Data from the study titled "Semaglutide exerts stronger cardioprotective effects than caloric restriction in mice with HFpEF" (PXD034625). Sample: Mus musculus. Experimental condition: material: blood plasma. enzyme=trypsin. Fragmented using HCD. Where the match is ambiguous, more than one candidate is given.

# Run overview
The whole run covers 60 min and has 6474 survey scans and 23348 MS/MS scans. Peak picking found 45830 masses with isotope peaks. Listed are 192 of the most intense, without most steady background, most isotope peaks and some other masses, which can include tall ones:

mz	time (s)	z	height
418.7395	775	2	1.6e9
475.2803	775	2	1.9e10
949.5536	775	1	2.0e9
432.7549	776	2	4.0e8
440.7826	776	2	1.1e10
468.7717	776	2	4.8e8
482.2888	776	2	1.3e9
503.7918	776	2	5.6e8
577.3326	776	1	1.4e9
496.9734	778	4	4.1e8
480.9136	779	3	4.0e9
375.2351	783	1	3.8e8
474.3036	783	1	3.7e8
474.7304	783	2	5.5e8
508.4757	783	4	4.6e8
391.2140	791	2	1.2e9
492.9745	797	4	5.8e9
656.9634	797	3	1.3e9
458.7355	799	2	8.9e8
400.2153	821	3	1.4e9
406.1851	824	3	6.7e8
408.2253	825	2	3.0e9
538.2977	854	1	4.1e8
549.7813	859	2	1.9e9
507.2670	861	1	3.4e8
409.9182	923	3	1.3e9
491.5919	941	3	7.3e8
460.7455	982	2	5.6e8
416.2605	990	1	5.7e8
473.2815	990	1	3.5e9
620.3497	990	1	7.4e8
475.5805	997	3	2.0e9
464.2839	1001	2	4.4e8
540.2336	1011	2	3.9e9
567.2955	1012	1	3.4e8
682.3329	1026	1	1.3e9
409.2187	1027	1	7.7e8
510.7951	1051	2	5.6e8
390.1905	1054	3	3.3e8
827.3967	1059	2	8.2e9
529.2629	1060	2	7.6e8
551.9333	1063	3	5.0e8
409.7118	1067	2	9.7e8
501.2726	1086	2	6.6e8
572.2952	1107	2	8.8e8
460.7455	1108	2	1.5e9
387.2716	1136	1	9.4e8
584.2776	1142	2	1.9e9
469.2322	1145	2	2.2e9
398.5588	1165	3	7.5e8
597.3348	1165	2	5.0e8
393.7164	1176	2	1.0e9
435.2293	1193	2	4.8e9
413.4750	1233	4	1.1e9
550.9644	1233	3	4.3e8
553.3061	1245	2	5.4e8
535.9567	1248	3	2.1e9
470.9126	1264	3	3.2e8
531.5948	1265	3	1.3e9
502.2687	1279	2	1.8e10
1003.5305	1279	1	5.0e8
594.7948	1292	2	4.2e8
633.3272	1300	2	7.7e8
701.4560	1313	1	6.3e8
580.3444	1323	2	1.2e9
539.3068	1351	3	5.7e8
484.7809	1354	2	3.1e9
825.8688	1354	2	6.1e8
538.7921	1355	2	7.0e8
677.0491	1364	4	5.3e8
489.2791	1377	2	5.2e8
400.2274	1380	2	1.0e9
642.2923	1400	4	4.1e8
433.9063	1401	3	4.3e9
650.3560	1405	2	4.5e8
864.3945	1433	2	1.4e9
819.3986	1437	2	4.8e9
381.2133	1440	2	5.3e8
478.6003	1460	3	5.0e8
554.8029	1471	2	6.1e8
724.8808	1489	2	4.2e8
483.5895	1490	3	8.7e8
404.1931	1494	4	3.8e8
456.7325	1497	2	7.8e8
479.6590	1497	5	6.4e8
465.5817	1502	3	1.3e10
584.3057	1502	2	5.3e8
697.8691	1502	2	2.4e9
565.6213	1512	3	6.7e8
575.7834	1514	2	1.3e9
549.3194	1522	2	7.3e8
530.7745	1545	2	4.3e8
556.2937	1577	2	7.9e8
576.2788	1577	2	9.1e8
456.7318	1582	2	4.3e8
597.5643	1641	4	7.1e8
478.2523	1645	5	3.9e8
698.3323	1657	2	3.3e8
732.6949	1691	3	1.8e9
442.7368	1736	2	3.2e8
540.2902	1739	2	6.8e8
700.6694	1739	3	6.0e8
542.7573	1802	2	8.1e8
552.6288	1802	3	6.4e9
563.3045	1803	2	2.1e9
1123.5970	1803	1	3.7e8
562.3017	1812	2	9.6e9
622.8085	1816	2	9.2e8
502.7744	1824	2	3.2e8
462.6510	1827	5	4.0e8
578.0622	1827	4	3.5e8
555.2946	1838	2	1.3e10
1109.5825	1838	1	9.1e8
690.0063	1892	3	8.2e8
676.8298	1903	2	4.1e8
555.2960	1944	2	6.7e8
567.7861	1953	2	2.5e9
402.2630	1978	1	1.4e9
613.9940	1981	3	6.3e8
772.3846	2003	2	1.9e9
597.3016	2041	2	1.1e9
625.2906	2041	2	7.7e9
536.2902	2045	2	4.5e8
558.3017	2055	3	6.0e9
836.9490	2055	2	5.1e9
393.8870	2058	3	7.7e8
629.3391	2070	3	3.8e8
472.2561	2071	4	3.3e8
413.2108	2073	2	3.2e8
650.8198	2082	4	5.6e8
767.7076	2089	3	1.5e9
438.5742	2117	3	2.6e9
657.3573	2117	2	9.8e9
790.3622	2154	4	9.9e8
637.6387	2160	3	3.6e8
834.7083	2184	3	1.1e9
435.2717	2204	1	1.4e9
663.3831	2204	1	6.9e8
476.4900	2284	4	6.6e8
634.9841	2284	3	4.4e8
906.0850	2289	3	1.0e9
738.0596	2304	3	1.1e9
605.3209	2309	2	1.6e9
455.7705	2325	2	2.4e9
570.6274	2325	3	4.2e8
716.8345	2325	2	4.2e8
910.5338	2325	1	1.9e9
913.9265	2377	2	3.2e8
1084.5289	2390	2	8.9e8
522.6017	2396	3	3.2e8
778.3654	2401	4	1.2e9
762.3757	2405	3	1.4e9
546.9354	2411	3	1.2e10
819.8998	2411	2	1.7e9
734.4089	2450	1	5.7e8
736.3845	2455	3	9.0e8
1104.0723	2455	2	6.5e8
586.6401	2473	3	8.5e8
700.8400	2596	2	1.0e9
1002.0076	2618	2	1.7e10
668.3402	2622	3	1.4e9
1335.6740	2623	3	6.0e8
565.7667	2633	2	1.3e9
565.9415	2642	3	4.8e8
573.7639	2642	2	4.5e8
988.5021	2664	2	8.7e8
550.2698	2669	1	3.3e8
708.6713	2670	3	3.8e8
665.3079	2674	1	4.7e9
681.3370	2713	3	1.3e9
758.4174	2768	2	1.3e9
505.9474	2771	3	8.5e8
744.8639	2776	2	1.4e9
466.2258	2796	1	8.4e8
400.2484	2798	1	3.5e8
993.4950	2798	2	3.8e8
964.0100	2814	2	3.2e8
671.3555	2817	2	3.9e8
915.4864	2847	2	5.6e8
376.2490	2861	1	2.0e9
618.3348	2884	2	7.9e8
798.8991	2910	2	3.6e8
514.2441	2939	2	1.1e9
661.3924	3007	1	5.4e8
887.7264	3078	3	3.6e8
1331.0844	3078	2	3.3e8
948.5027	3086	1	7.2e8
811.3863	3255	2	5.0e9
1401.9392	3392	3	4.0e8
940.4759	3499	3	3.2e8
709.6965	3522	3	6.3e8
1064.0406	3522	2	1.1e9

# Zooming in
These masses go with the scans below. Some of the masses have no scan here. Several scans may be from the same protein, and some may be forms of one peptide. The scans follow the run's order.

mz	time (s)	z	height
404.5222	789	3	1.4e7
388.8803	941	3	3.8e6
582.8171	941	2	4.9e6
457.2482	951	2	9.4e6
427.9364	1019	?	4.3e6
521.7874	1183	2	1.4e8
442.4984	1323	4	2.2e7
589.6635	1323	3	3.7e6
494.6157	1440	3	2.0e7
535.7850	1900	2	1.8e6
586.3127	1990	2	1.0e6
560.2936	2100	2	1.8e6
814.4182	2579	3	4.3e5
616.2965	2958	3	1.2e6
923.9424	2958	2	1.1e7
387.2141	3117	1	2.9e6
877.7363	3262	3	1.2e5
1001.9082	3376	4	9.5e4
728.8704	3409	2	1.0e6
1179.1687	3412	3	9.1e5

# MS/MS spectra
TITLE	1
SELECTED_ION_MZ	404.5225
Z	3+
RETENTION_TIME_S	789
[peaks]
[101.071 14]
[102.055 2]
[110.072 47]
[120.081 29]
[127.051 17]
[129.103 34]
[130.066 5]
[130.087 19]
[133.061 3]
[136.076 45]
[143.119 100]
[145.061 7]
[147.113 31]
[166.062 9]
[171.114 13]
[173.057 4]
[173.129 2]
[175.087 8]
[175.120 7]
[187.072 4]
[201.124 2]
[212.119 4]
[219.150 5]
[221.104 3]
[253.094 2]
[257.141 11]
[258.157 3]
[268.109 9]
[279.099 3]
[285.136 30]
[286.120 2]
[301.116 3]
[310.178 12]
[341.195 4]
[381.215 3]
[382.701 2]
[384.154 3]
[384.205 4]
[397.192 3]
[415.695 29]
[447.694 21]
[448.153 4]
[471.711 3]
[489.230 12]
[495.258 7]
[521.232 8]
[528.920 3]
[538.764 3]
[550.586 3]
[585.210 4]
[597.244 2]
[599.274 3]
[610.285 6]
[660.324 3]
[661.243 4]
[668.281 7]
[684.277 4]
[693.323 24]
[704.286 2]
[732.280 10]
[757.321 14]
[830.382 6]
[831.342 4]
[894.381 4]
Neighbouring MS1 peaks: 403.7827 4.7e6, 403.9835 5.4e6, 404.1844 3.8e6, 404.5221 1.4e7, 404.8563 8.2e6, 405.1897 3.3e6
Matched peaks: 147.113 is y1, 310.178 is y2, 381.215 is y3, 495.258 is y4, 610.285 is y5, 757.321 is y6, 894.381 is y7, 447.694 is y7++, 521.232 is y8++, 171.114 is b2, 831.342 is b7, 129.103 is y1-H2O, 130.087 is y1-NH3, 693.323 is y6-CH4SO, 830.382 is y7-CH4SO, 415.695 is y7-CH4SO++, 489.230 is y8-CH4SO++, 143.119 is a2, 257.141 is internal FH-CO, 285.136 is internal FH, 301.116 is internal DNA, 384.205 is internal VFH, 448.153 is internal M[+15.9949]DNA, 110.072 is imm(H), 120.081 is imm(F), 136.076 is imm(Y)
Sequence: AVFHM[+15.9949]DNAYK, 99%
Source protein: Xanthine dehydrogenase/oxidase (Xdh, Q00519)

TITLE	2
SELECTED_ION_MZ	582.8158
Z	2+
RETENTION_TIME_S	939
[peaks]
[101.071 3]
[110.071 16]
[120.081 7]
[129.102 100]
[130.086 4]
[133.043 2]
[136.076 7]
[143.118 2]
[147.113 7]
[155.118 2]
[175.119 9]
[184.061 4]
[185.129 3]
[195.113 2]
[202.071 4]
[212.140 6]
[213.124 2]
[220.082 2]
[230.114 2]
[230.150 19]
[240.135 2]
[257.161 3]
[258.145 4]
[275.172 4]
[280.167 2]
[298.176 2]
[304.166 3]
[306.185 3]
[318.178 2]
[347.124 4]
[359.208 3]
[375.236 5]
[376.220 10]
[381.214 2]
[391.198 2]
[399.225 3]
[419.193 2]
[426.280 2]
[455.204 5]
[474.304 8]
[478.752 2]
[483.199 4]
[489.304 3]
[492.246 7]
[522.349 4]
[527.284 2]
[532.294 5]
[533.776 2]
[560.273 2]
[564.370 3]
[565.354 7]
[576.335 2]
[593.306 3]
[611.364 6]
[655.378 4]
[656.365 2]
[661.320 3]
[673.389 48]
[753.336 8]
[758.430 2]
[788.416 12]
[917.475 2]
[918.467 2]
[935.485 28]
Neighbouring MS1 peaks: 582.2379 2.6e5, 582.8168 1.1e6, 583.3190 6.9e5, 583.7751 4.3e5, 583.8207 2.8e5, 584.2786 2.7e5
Matched peaks: 147.113 is y1, 275.172 is y2, 376.220 is y3, 489.304 is y4, 576.335 is y5, 673.389 is y6, 788.416 is y7, 935.485 is y8, 532.294 is y9++, 230.150 is b2, 492.246 is b4, 129.102 is y1-H2O, 130.086 is y1-NH3, 257.161 is y2-H2O, 258.145 is y2-NH3, 655.378 is y6-H2O, 656.365 is y6-NH3, 917.475 is y8-H2O, 918.467 is y8-NH3, 212.140 is b2-H2O, 213.124 is b2-NH3, 359.208 is b3-H2O, 230.114 is internal TQ, 280.167 is internal PSL-H2O, 298.176 is internal PSL, 391.198 is internal KFD, 399.225 is internal PSLT, 527.284 is internal PSLTQ, 101.071 is imm(Q), 120.081 is imm(F)
Sequence: TKFDPSLTQK, 99%
Source protein: Alpha-2-antiplasmin (Serpinf2, Q61247)

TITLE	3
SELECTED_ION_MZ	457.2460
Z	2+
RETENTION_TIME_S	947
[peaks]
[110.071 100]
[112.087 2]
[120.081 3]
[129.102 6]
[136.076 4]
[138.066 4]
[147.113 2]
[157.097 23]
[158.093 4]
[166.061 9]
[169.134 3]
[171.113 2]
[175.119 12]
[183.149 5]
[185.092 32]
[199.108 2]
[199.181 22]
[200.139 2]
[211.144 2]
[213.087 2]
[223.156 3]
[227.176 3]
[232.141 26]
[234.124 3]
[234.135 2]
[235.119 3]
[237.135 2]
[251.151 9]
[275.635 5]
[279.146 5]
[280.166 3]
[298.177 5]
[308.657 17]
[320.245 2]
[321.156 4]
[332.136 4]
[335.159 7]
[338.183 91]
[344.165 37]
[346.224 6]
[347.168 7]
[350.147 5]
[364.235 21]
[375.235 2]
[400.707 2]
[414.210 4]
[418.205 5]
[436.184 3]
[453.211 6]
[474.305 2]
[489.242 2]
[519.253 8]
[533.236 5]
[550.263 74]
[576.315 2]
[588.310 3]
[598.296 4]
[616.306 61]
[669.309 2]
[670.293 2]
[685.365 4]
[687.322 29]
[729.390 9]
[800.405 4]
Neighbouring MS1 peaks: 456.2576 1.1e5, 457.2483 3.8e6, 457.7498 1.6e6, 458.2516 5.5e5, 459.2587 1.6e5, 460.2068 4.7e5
Matched peaks: 175.119 is y1, 338.183 is y2, 453.211 is y3, 550.263 is y4, 275.635 is y4++, 687.322 is y5, 344.165 is y5++, 800.405 is y6, 400.707 is y6++, 227.176 is b2, 364.235 is b3, 576.315 is b5, 158.093 is y1-NH3, 321.156 is y2-NH3, 436.184 is y3-NH3, 533.236 is y4-NH3, 669.309 is y5-H2O, 670.293 is y5-NH3, 335.159 is y5-H2O++, 346.224 is b3-H2O, 199.181 is a2, 185.092 is internal PD-CO, 213.087 is internal PD, 223.156 is internal IH-CO, 235.119 is internal HP, 251.151 is internal IH, 350.147 is internal HPD, 110.071 is imm(H), 112.087 is imm(R-NH3), 136.076 is imm(Y)
Sequence: IIHPDYR, 99%
Source protein: Complement C1r-A subcomponent (C1ra, Q8CG16) (or a close relative)

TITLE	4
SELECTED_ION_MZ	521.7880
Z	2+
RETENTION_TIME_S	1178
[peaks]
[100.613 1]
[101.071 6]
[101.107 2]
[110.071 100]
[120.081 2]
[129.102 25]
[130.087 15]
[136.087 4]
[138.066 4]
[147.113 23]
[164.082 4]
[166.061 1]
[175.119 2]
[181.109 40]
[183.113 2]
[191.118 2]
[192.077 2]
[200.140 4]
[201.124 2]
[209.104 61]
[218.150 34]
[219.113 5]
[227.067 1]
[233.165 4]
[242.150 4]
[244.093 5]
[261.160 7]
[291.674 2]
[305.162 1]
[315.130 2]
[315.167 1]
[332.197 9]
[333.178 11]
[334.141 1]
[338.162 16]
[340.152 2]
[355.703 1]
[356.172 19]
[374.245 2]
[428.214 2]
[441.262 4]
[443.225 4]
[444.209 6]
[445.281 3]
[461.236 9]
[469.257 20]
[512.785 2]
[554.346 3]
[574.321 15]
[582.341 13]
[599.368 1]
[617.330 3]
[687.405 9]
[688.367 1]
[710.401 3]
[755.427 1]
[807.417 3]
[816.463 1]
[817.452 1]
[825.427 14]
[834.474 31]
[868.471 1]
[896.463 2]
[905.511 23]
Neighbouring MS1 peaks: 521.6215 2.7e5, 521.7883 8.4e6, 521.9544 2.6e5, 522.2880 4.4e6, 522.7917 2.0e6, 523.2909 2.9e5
Matched peaks: 147.113 is y1, 218.150 is y2, 333.178 is y3, 461.236 is y4, 574.321 is y5, 687.405 is y6, 834.474 is y7, 905.511 is y8, 209.104 is b2, 356.172 is b3, 469.257 is b4, 582.341 is b5, 291.674 is b5++, 710.401 is b6, 355.703 is b6++, 825.427 is b7, 896.463 is b8, 129.102 is y1-H2O, 130.087 is y1-NH3, 200.140 is y2-H2O, 201.124 is y2-NH3, 315.167 is y3-H2O, 443.225 is y4-H2O, 444.209 is y4-NH3, 816.463 is y7-H2O, 817.452 is y7-NH3, 338.162 is b3-H2O, 807.417 is b7-H2O, 181.109 is a2, 441.262 is a4, 554.346 is a5, 868.471 is a8, 512.785 is prec-H2O++, 191.118 is internal AF-CO, 219.113 is internal AF, 233.165 is internal FI-CO, 242.150 is internal LQ, 244.093 is internal QD, 261.160 is internal FI, 315.130 is internal QDA, 332.197 is internal AFI, 374.245 is internal FIL, 428.214 is internal LQDA, 445.281 is internal AFIL, 101.071 is imm(Q), 101.107 is imm(K), 110.071 is imm(H), 120.081 is imm(F)
Sequence: HAFILQDAK, 99%
Source protein: Complement C2 (Gm20547, B8JJN0)

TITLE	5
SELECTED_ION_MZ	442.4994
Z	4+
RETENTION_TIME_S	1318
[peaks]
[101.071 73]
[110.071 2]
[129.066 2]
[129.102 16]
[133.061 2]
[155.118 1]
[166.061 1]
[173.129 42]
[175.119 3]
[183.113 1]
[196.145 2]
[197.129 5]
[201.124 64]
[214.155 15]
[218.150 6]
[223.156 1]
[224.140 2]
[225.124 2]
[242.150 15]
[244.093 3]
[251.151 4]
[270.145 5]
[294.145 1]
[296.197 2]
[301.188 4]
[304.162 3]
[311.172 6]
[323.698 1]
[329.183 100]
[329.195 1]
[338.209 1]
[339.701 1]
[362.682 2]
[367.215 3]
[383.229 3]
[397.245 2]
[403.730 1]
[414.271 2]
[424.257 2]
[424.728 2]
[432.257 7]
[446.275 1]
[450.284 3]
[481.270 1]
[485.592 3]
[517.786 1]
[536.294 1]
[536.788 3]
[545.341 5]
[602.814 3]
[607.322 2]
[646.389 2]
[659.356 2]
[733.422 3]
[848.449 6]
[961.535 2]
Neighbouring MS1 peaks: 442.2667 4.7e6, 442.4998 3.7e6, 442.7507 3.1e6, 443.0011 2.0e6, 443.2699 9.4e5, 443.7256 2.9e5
Matched peaks: 175.119 is y1, 304.162 is y2, 432.257 is y3, 545.341 is y4, 646.389 is y5, 323.698 is y5++, 733.422 is y6, 367.215 is y6++, 848.449 is y7, 424.728 is y7++, 961.535 is y8, 481.270 is y8++, 602.814 is y10++, 659.356 is y11++, 485.592 is y12+++, 450.284 is b4, 339.701 is b6++, 403.730 is b7++, 517.786 is b9++, 536.294 is y9-H2O++, 536.788 is y9-NH3++, 183.113 is b2-NH3, 296.197 is b3-NH3, 101.071 is imm(Q), 110.071 is imm(H)
Sequence: AKLHIDQIDSTLKER, 90%
Source protein: Vascular cell adhesion protein 1 (Vcam1, P29533)

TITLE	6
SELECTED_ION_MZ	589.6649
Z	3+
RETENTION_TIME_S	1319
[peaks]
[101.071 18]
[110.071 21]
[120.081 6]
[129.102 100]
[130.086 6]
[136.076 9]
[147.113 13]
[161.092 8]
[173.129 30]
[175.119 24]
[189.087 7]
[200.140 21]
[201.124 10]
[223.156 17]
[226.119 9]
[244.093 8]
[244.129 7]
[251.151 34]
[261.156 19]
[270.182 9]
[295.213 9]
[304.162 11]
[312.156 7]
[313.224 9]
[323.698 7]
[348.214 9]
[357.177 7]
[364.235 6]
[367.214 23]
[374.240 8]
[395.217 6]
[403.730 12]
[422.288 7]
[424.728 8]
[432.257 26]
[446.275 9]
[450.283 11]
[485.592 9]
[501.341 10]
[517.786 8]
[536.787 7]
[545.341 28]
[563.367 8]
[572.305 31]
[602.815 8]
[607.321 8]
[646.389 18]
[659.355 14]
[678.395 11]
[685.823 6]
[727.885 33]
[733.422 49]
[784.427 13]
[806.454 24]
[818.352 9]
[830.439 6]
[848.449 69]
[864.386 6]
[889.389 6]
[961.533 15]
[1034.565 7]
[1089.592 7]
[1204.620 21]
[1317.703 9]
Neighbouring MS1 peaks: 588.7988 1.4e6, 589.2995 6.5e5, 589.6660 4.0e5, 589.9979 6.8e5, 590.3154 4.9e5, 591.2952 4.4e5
Same neutral mass as scan 5, in a different charge state and at about the same time. The peaks in common include scan 5's y6, y6++, y7, y7++, y8, y10++, y11++ and y12+++.
Matched peaks: 175.119 is y1, 304.162 is y2, 432.257 is y3, 545.341 is y4, 646.389 is y5, 323.698 is y5++, 733.422 is y6, 367.214 is y6++, 848.449 is y7, 424.728 is y7++, 961.533 is y8, 1089.592 is y9, 1204.620 is y10, 602.815 is y10++, 1317.703 is y11, 659.355 is y11++, 727.885 is y12++, 485.592 is y12+++, 784.427 is y13++, 200.140 is b2, 313.224 is b3, 450.283 is b4, 563.367 is b5, 678.395 is b6, 806.454 is b7, 403.730 is b7++, 1034.565 is b9, 517.786 is b9++, 830.439 is y7-H2O, 536.787 is y9-NH3++, 295.213 is b3-H2O, 395.217 is b7-NH3++, 422.288 is a4, 161.092 is internal ST-CO, 189.087 is internal ST, 223.156 is internal LH-CO, 244.093 is internal DQ, 251.151 is internal LH, 357.177 is internal IDQ, 364.235 is internal LHI, 101.071 is imm(Q), 110.071 is imm(H)
Sequence: AKLHIDQIDSTLKER, 99%
Source protein: Vascular cell adhesion protein 1 (Vcam1, P29533)

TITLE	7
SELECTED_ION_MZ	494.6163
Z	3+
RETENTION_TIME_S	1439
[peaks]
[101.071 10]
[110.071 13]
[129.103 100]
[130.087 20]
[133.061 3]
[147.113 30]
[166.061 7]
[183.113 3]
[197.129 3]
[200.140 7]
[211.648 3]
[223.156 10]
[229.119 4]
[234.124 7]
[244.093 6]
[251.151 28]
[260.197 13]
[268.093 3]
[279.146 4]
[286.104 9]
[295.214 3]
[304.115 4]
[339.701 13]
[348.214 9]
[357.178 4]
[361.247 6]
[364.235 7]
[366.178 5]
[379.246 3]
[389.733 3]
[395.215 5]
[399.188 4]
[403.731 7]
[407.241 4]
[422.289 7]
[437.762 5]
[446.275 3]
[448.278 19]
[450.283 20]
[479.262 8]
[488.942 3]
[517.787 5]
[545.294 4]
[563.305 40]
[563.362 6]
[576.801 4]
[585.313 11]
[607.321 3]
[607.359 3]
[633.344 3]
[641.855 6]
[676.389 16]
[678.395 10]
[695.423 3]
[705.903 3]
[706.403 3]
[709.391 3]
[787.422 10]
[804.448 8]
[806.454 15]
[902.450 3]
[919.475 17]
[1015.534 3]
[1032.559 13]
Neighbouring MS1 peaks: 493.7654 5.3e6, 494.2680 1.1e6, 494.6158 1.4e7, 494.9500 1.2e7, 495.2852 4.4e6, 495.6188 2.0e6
Against scan 5, this peptide measures about 285.14 Da lighter. Recurring here: scan 5's b4, b6++, b7++ and b9++. Moved by the same mass: that scan's y3 to 147.113 (y1 here), y4 to 260.197 (y2 here), y5 to 361.247 (y3 here), y6 to 448.278 (y4 here), y7 to 563.305 (y5 here).
Matched peaks: 147.113 is y1, 260.197 is y2, 361.247 is y3, 448.278 is y4, 563.305 is y5, 676.389 is y6, 804.448 is y7, 919.475 is y8, 1032.559 is y9, 585.313 is y10++, 641.855 is y11++, 705.903 is y12++, 200.140 is b2, 450.283 is b4, 563.362 is b5, 678.395 is b6, 339.701 is b6++, 806.454 is b7, 403.731 is b7++, 517.787 is b9++, 129.103 is y1-H2O, 130.087 is y1-NH3, 545.294 is y5-H2O, 787.422 is y7-NH3, 902.450 is y8-NH3, 1015.534 is y9-NH3, 576.801 is y10-NH3++, 633.344 is y11-NH3++, 183.113 is b2-NH3, 295.214 is b3-H2O, 395.215 is b7-NH3++, 422.289 is a4, 488.942 is prec-NH3+++, 223.156 is internal LH-CO, 229.119 is internal ID, 244.093 is internal DQ, 251.151 is internal LH, 286.104 is internal DST-H2O, 304.115 is internal DST, 357.178 is internal IDQ, 364.235 is internal LHI, 366.178 is internal HID, 379.246 is internal KLH, 479.262 is internal LHID, 101.071 is imm(Q), 110.071 is imm(H), 706.403 is y12++ isotope
Sequence: AKLHIDQIDSTLK, 99%
Source protein: Vascular cell adhesion protein 1 (Vcam1, P29533)

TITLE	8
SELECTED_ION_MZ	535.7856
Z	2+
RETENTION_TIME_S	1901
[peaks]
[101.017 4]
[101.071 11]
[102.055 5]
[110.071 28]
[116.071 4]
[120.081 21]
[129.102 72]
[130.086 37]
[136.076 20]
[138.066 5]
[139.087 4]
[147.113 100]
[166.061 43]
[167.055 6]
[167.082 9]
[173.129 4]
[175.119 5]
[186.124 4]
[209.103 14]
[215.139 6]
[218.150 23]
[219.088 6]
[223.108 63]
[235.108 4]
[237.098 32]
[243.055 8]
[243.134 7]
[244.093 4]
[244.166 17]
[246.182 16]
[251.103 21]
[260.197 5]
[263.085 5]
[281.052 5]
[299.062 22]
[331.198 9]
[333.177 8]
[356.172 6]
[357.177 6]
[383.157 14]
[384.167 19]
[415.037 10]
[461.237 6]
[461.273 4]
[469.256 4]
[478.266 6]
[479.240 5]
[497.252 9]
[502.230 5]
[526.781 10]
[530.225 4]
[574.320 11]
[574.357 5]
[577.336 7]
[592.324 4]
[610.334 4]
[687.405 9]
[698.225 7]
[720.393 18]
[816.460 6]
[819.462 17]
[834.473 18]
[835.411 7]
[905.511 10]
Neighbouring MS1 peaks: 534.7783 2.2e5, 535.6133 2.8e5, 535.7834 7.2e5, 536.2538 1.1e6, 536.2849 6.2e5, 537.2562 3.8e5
Relative to scan 4, this peptide measures about 28.00 Da heavier. Shared peaks include that scan's y1, y2, y3, y4, y5, y6, y7 and y8. Shifted by that mass: that scan's b2 to 237.098, b3 to 384.167, b4 to 497.252, b5 to 610.334.
Matched peaks: 147.113 is y1, 218.150 is y2, 333.177 is y3, 461.237 is y4, 574.320 is y5, 687.405 is y6, 834.473 is y7, 905.511 is y8, 166.061 is b1, 237.098 is b2, 384.167 is b3, 497.252 is b4, 610.334 is b5, 129.102 is y1-H2O, 130.086 is y1-NH3, 816.460 is y7-H2O, 219.088 is b2-H2O, 479.240 is b4-H2O, 592.324 is b5-H2O, 835.411 is b7-H2O, 138.066 is a1, 209.103 is a2, 356.172 is a3, 469.256 is a4, 526.781 is prec-H2O++, 244.093 is internal QD, 357.177 is internal LQD, 101.071 is imm(Q), 110.071 is imm(H), 120.081 is imm(F)
Sequence: [+27.9949]-HAFILQDAK, 90%
Source protein: Complement C2 (Gm20547, B8JJN0)

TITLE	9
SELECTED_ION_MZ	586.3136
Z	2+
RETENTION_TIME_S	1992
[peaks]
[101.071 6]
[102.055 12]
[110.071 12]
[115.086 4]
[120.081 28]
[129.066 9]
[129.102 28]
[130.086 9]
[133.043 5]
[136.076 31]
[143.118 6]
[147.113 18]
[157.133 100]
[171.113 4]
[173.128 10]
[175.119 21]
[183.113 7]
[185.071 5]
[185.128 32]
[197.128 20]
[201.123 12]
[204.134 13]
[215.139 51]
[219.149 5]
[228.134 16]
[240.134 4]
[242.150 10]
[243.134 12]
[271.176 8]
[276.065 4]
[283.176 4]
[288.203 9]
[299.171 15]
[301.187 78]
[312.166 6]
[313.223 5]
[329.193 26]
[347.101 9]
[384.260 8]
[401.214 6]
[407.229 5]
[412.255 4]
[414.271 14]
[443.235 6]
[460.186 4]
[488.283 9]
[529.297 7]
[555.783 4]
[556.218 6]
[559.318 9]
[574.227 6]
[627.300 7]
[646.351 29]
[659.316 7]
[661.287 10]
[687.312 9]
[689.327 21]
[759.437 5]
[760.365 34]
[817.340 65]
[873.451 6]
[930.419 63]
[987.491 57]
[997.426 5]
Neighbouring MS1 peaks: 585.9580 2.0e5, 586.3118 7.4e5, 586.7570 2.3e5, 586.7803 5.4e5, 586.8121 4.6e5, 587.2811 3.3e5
Matched peaks: 147.113 is y1, 204.134 is y2, 301.187 is y3, 414.271 is y4, 529.297 is y5, 689.327 is y6, 760.365 is y7, 873.451 is y8, 987.491 is y10, 185.128 is b2, 242.150 is b3, 299.171 is b4, 412.255 is b5, 129.102 is y1-H2O, 130.086 is y1-NH3, 283.176 is y3-H2O, 157.133 is a2, 271.176 is a4, 384.260 is a5, 228.134 is internal LGG, 347.101 is internal AC[+57.0215]D, 460.186 is internal LAC[+57.0215]D, 133.043 is imm(C(cam))
Sequence: ALGGLAC[+57.0215]DLPGK, 99%
Source protein: Mesothelin (Msln, Q61468)

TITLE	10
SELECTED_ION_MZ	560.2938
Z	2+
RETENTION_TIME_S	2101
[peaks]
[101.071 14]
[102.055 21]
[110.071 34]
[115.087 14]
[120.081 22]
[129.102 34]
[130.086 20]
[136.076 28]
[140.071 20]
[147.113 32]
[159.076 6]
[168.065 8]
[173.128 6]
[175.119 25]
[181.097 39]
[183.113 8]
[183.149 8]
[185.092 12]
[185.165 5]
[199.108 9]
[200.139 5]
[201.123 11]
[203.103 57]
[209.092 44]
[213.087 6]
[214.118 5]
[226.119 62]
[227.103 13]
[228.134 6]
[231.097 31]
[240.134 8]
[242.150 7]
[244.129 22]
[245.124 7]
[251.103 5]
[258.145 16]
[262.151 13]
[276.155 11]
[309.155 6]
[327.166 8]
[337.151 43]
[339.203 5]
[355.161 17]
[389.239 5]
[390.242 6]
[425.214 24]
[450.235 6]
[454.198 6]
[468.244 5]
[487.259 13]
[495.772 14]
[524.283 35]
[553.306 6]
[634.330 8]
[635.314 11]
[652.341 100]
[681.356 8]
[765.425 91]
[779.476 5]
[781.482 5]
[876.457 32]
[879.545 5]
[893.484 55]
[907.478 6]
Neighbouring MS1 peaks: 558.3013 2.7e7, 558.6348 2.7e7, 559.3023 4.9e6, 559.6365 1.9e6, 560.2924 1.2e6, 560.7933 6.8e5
Matched peaks: 175.119 is y1, 262.151 is y2, 425.214 is y3, 524.283 is y4, 652.341 is y5, 765.425 is y6, 893.484 is y7, 495.772 is y8++, 227.103 is b2, 355.161 is b3, 468.244 is b4, 245.124 is y2-NH3, 634.330 is y5-H2O, 635.314 is y5-NH3, 876.457 is y7-NH3, 487.259 is y8-NH3++, 209.092 is b2-H2O, 337.151 is b3-H2O, 450.235 is b4-H2O, 102.055 is a1, 199.108 is a2, 327.166 is a3, 200.139 is internal QV-CO, 226.119 is internal PQ, 228.134 is internal QV, 242.150 is internal QI, 251.103 is internal YS, 339.203 is internal PQI, 101.071 is imm(Q), 136.076 is imm(Y)
Sequence: [+27.9949]-TPQIQVYSR, 80%; else T[+27.9949]PQIQVYSR, 10%
These differ only in where the modification sits.
Source protein: Beta-2-microglobulin (B2m, P01887)

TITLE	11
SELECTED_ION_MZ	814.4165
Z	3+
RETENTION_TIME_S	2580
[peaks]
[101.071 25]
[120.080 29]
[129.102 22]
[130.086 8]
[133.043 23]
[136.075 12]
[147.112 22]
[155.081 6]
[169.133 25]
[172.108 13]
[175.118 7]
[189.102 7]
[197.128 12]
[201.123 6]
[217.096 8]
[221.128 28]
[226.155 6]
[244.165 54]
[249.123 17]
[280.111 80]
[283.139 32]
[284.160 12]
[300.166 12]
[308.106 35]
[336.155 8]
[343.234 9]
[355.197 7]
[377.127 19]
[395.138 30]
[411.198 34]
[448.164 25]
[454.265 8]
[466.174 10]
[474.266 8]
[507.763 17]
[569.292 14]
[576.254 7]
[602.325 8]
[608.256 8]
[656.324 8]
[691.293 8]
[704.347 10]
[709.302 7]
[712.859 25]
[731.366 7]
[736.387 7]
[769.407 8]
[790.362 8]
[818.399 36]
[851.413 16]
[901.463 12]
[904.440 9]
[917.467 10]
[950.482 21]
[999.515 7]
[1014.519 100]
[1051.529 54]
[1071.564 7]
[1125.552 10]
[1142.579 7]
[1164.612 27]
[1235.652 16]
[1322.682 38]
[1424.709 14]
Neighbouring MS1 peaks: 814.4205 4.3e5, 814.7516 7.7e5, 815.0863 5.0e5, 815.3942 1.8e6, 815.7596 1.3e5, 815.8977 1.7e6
Matched peaks: 147.112 is y1, 474.266 is y4, 602.325 is y5, 731.366 is y6, 818.399 is y7, 917.467 is y8, 1014.519 is y9, 507.763 is y9++, 1142.579 is y10, 1424.709 is y13, 712.859 is y13++, 769.407 is y14++, 249.123 is b2, 336.155 is b3, 904.440 is b9, 129.102 is y1-H2O, 130.086 is y1-NH3, 1125.552 is y10-NH3, 704.347 is y13-NH3++, 999.515 is b10-H2O, 221.128 is a2, 283.139 is internal PGQ, 284.160 is internal SPV, 355.197 is internal PVSA, 411.198 is internal PGQQ, 454.265 is internal PVSAV, 569.292 is internal PVSAVD, 101.071 is imm(Q), 120.080 is imm(F)
Sequence: TFSPVSAVDLPGQQPVSEQAQQK, 99%
Source protein: Alpha-2-antiplasmin (Serpinf2, Q61247)

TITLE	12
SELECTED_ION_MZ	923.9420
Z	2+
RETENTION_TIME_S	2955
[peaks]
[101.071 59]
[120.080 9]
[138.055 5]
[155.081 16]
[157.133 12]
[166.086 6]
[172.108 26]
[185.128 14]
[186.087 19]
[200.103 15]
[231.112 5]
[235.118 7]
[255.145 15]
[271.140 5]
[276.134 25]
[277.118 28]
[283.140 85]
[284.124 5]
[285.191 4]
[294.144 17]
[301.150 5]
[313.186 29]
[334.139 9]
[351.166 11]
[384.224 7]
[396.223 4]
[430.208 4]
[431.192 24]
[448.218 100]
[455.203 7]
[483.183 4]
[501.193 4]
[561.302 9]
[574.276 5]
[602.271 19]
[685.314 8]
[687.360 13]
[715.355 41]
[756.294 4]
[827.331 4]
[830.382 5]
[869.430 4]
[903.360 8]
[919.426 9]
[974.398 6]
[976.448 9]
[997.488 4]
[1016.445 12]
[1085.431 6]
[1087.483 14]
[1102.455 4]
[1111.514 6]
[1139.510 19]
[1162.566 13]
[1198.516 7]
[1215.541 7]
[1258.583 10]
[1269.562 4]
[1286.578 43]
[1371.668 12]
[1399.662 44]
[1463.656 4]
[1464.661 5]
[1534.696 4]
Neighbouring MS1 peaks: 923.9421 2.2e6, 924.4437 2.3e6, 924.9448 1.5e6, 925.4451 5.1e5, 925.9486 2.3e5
Matched peaks: 166.086 is y1, 294.144 is y2, 351.166 is y3, 448.218 is y4, 561.302 is y5, 1162.566 is y10, 1463.656 is y13, 1534.696 is y14, 185.128 is b2, 313.186 is b3, 384.224 is b4, 685.314 is b7, 919.426 is b9, 976.448 is b10, 1139.510 is b11, 1286.578 is b12, 1399.662 is b13, 276.134 is y2-H2O, 277.118 is y2-NH3, 334.139 is y3-NH3, 430.208 is y4-H2O, 431.192 is y4-NH3, 1269.562 is b12-NH3, 157.133 is a2, 285.191 is a3, 1111.514 is a11, 1258.583 is a12, 1371.668 is a13, 155.081 is internal PG, 172.108 is internal AQ-CO, 186.087 is internal GQ, 200.103 is internal AQ, 235.118 is internal PH, 271.140 is internal AQA, 283.140 is internal PGQ, 396.223 is internal LPGQ, 455.203 is internal PHGY, 602.271 is internal PHGYF, 715.355 is internal PHGYFL, 101.071 is imm(Q), 120.080 is imm(F), 1464.661 is y13 isotope
Sequence: IAQAGEDPHGYFLPGQF, 99%
Source protein: Retinoic acid receptor responder protein 2 (Rarres2, Q9DD06)

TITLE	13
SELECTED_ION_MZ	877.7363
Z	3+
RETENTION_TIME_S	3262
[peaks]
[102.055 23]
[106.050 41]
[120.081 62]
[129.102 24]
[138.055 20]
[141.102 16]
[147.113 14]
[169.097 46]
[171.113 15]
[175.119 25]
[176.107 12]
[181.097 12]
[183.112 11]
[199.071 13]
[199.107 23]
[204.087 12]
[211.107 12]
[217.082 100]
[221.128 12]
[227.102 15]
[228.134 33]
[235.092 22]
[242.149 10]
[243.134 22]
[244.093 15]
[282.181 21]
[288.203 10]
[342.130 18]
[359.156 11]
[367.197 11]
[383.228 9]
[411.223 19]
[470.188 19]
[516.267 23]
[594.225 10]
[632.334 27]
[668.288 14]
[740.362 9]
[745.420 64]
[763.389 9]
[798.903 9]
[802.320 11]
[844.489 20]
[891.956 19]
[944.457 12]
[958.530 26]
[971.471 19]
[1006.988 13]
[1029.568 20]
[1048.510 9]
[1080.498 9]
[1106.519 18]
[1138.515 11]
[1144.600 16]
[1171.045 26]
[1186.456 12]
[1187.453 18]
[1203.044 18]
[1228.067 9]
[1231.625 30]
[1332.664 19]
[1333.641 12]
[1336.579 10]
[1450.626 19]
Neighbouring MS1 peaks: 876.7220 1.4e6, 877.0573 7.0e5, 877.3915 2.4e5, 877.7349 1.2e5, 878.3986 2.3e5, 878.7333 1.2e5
Matched peaks: none
Sequence: unknown

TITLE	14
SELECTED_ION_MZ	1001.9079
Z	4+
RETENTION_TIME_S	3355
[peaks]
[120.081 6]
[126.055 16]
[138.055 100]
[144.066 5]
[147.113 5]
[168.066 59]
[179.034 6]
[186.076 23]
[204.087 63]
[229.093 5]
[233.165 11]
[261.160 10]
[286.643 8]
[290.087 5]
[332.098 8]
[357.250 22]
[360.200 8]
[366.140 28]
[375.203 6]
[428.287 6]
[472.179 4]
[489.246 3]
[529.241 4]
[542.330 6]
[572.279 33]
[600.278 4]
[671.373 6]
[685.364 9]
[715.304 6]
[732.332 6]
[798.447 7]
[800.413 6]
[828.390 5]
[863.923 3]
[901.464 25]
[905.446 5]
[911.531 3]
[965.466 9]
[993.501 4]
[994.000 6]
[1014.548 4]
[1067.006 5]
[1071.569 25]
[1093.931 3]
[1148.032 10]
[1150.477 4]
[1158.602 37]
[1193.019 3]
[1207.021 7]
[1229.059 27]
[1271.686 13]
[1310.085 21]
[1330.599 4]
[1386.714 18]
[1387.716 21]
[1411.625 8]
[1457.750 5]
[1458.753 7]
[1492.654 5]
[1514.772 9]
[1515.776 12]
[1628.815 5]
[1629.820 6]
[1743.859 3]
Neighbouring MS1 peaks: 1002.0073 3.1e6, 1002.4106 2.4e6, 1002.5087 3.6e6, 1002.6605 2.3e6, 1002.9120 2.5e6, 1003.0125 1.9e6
Matched peaks: none
Sequence: unidentified

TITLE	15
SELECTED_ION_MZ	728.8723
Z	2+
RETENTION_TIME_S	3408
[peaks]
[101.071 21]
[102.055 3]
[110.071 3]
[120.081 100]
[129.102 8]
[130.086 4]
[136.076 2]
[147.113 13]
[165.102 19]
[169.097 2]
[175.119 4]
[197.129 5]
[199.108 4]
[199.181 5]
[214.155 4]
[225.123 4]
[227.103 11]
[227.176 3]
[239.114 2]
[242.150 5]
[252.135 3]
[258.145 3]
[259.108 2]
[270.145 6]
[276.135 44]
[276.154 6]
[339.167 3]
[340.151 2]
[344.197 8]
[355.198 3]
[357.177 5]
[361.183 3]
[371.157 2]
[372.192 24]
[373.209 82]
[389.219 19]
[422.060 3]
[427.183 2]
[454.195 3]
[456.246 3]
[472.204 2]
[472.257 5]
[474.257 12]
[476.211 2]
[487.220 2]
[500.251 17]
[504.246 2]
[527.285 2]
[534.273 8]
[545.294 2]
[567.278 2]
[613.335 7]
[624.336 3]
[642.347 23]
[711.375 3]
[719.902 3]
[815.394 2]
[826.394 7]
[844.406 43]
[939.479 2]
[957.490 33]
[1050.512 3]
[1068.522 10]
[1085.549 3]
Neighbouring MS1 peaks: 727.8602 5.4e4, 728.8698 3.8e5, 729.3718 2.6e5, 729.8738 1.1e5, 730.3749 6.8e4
Matched peaks: 147.113 is y1, 276.154 is y2, 373.209 is y3, 474.257 is y4, 545.294 is y5, 642.347 is y6, 844.406 is y8, 957.490 is y9, 1085.549 is y10, 225.123 is b2, 372.192 is b3, 500.251 is b4, 613.335 is b5, 815.394 is b7, 129.102 is y1-H2O, 130.086 is y1-NH3, 258.145 is y2-H2O, 355.198 is y3-H2O, 456.246 is y4-H2O, 527.285 is y5-H2O, 624.336 is y6-H2O, 711.375 is y7-H2O, 826.394 is y8-H2O, 939.479 is y9-H2O, 1068.522 is y10-NH3, 534.273 is y10-H2O++, 197.129 is a2, 344.197 is a3, 472.257 is a4, 169.097 is internal PA, 199.108 is internal TP, 214.155 is internal QL-CO, 227.103 is internal PE, 242.150 is internal QL, 252.135 is internal PAT-H2O, 270.145 is internal PAT, 276.135 is internal FQ, 357.177 is internal QLD, 371.157 is internal DSPA, 389.219 is internal LFQ, 504.246 is internal FQLD, 101.071 is imm(Q), 102.055 is imm(E), 120.081 is imm(F)
Sequence: [-17.0265]-QLFQLDSPATPEK, 99%
Source protein: Xanthine dehydrogenase/oxidase (Xdh, Q00519)

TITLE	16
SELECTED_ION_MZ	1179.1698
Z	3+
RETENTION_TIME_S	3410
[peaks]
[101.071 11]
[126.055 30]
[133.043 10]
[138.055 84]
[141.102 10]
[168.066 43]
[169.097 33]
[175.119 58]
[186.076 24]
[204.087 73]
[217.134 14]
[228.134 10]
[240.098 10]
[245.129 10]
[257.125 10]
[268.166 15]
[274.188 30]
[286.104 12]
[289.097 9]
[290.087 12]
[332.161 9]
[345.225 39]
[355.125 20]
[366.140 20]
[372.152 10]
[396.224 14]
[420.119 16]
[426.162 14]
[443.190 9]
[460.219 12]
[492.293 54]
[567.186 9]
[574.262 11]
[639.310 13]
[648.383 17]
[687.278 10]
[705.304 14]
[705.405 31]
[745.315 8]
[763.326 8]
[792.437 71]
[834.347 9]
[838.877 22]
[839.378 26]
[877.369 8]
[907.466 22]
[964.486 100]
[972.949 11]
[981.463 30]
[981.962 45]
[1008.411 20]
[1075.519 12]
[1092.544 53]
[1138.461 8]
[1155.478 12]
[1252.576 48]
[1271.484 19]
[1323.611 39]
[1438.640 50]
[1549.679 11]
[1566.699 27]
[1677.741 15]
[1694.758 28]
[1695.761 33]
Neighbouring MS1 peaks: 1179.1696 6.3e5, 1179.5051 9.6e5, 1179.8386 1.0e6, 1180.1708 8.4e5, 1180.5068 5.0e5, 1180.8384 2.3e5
Matched peaks: 175.119 is y1, 274.188 is y2, 345.225 is y3, 492.293 is y4, 648.383 is y6, 705.405 is y7, 792.437 is y8, 907.466 is y9, 964.486 is y10, 1092.544 is y11, 1252.576 is y12, 1323.611 is y13, 1438.640 is y14, 1566.699 is y15, 1694.758 is y16, 981.463 is y19++, 763.326 is b7, 877.369 is b8, 1008.411 is b9, 1155.478 is b10, 1075.519 is y11-NH3, 1549.679 is y15-NH3, 1677.741 is y16-NH3, 838.877 is y16-H2O++, 972.949 is y19-NH3++, 286.104 is b3-H2O, 745.315 is b7-H2O, 1138.461 is b10-NH3, 141.102 is internal PA-CO, 169.097 is internal PA, 217.134 is internal PF-CO, 228.134 is internal VQ, 245.129 is internal PF, 257.125 is internal QQ, 268.166 is internal PAV, 289.097 is internal C[+57.0215]Q, 332.161 is internal SPF, 372.152 is internal QQD, 396.224 is internal PAVQ, 420.119 is internal C[+57.0215]SGD, 443.190 is internal QQDA, 460.219 is internal PFSQ, 574.262 is internal PFSQN, 639.310 is internal PAVQQD, 705.304 is internal PFSQNM, 101.071 is imm(Q), 133.043 is imm(C(cam)), 839.378 is y16-H2O++ isotope, 981.962 is y19++ isotope, 1695.761 is y16 isotope
Sequence: DTSPFSQNMFC[+57.0215]SGDPAVQQDAC[+57.0215]QGDSGGVFAVR, 99%
Source protein: Complement C1r-A subcomponent (C1ra, Q8CG16) (or a close relative)

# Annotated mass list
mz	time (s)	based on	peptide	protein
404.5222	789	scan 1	AVFHM[+15.9949]DNAYK	Xdh
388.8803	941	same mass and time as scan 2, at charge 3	TKFDPSLTQK	Serpinf2
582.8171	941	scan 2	TKFDPSLTQK	Serpinf2
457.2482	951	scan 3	IIHPDYR	C1ra (or a close relative)
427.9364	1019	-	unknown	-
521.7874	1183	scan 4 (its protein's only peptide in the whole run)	HAFILQDAK	Complement C2 (B8JJN0) (rests on one peptide)
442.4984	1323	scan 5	AKLHIDQIDSTLKER	Vcam1
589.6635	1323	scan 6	AKLHIDQIDSTLKER	Vcam1
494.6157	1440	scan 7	AKLHIDQIDSTLK	Vcam1
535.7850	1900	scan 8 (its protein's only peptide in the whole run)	[+27.9949]-HAFILQDAK	Complement C2 (B8JJN0) (rests on one peptide)
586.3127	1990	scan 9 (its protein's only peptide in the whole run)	ALGGLAC[+57.0215]DLPGK	Msln (rests on one peptide)
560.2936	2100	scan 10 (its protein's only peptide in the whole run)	[+27.9949]-TPQIQVYSR (site uncertain)	B2m (rests on one peptide)
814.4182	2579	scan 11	TFSPVSAVDLPGQQPVSEQAQQK	Serpinf2
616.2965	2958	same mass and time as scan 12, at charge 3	IAQAGEDPHGYFLPGQF	Rarres2
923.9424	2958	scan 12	IAQAGEDPHGYFLPGQF	Rarres2
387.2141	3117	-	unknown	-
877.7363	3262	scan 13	unknown	-
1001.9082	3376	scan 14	unknown	-
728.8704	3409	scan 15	[-17.0265]-QLFQLDSPATPEK	Xdh
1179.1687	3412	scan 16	DTSPFSQNMFC[+57.0215]SGDPAVQQDAC[+57.0215]QGDSGGVFAVR	C1ra (or a close relative)

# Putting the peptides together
- Scans 1 and 15: 2 peptides of Xanthine dehydrogenase/oxidase (Xdh, Q00519). These scans cover residues 884-893 and 1295-1307 of its 1335 residues.
- Scans 2 and 11: 2 peptides of Alpha-2-antiplasmin (Serpinf2, Q61247). These scans cover residues 21-43 and 243-252 of its 491 residues.
- Scans 3 and 16: 2 peptides of Complement C1r-A subcomponent (C1ra, Q8CG16). These scans cover residues 543-549 and 631-663 of its 707 residues. Each could also come from a close relative.
- Scans 5, 6 and 7: 2 peptides of Vascular cell adhesion protein 1 (Vcam1, P29533). These scans cover residues 197-211 of its 739 residues.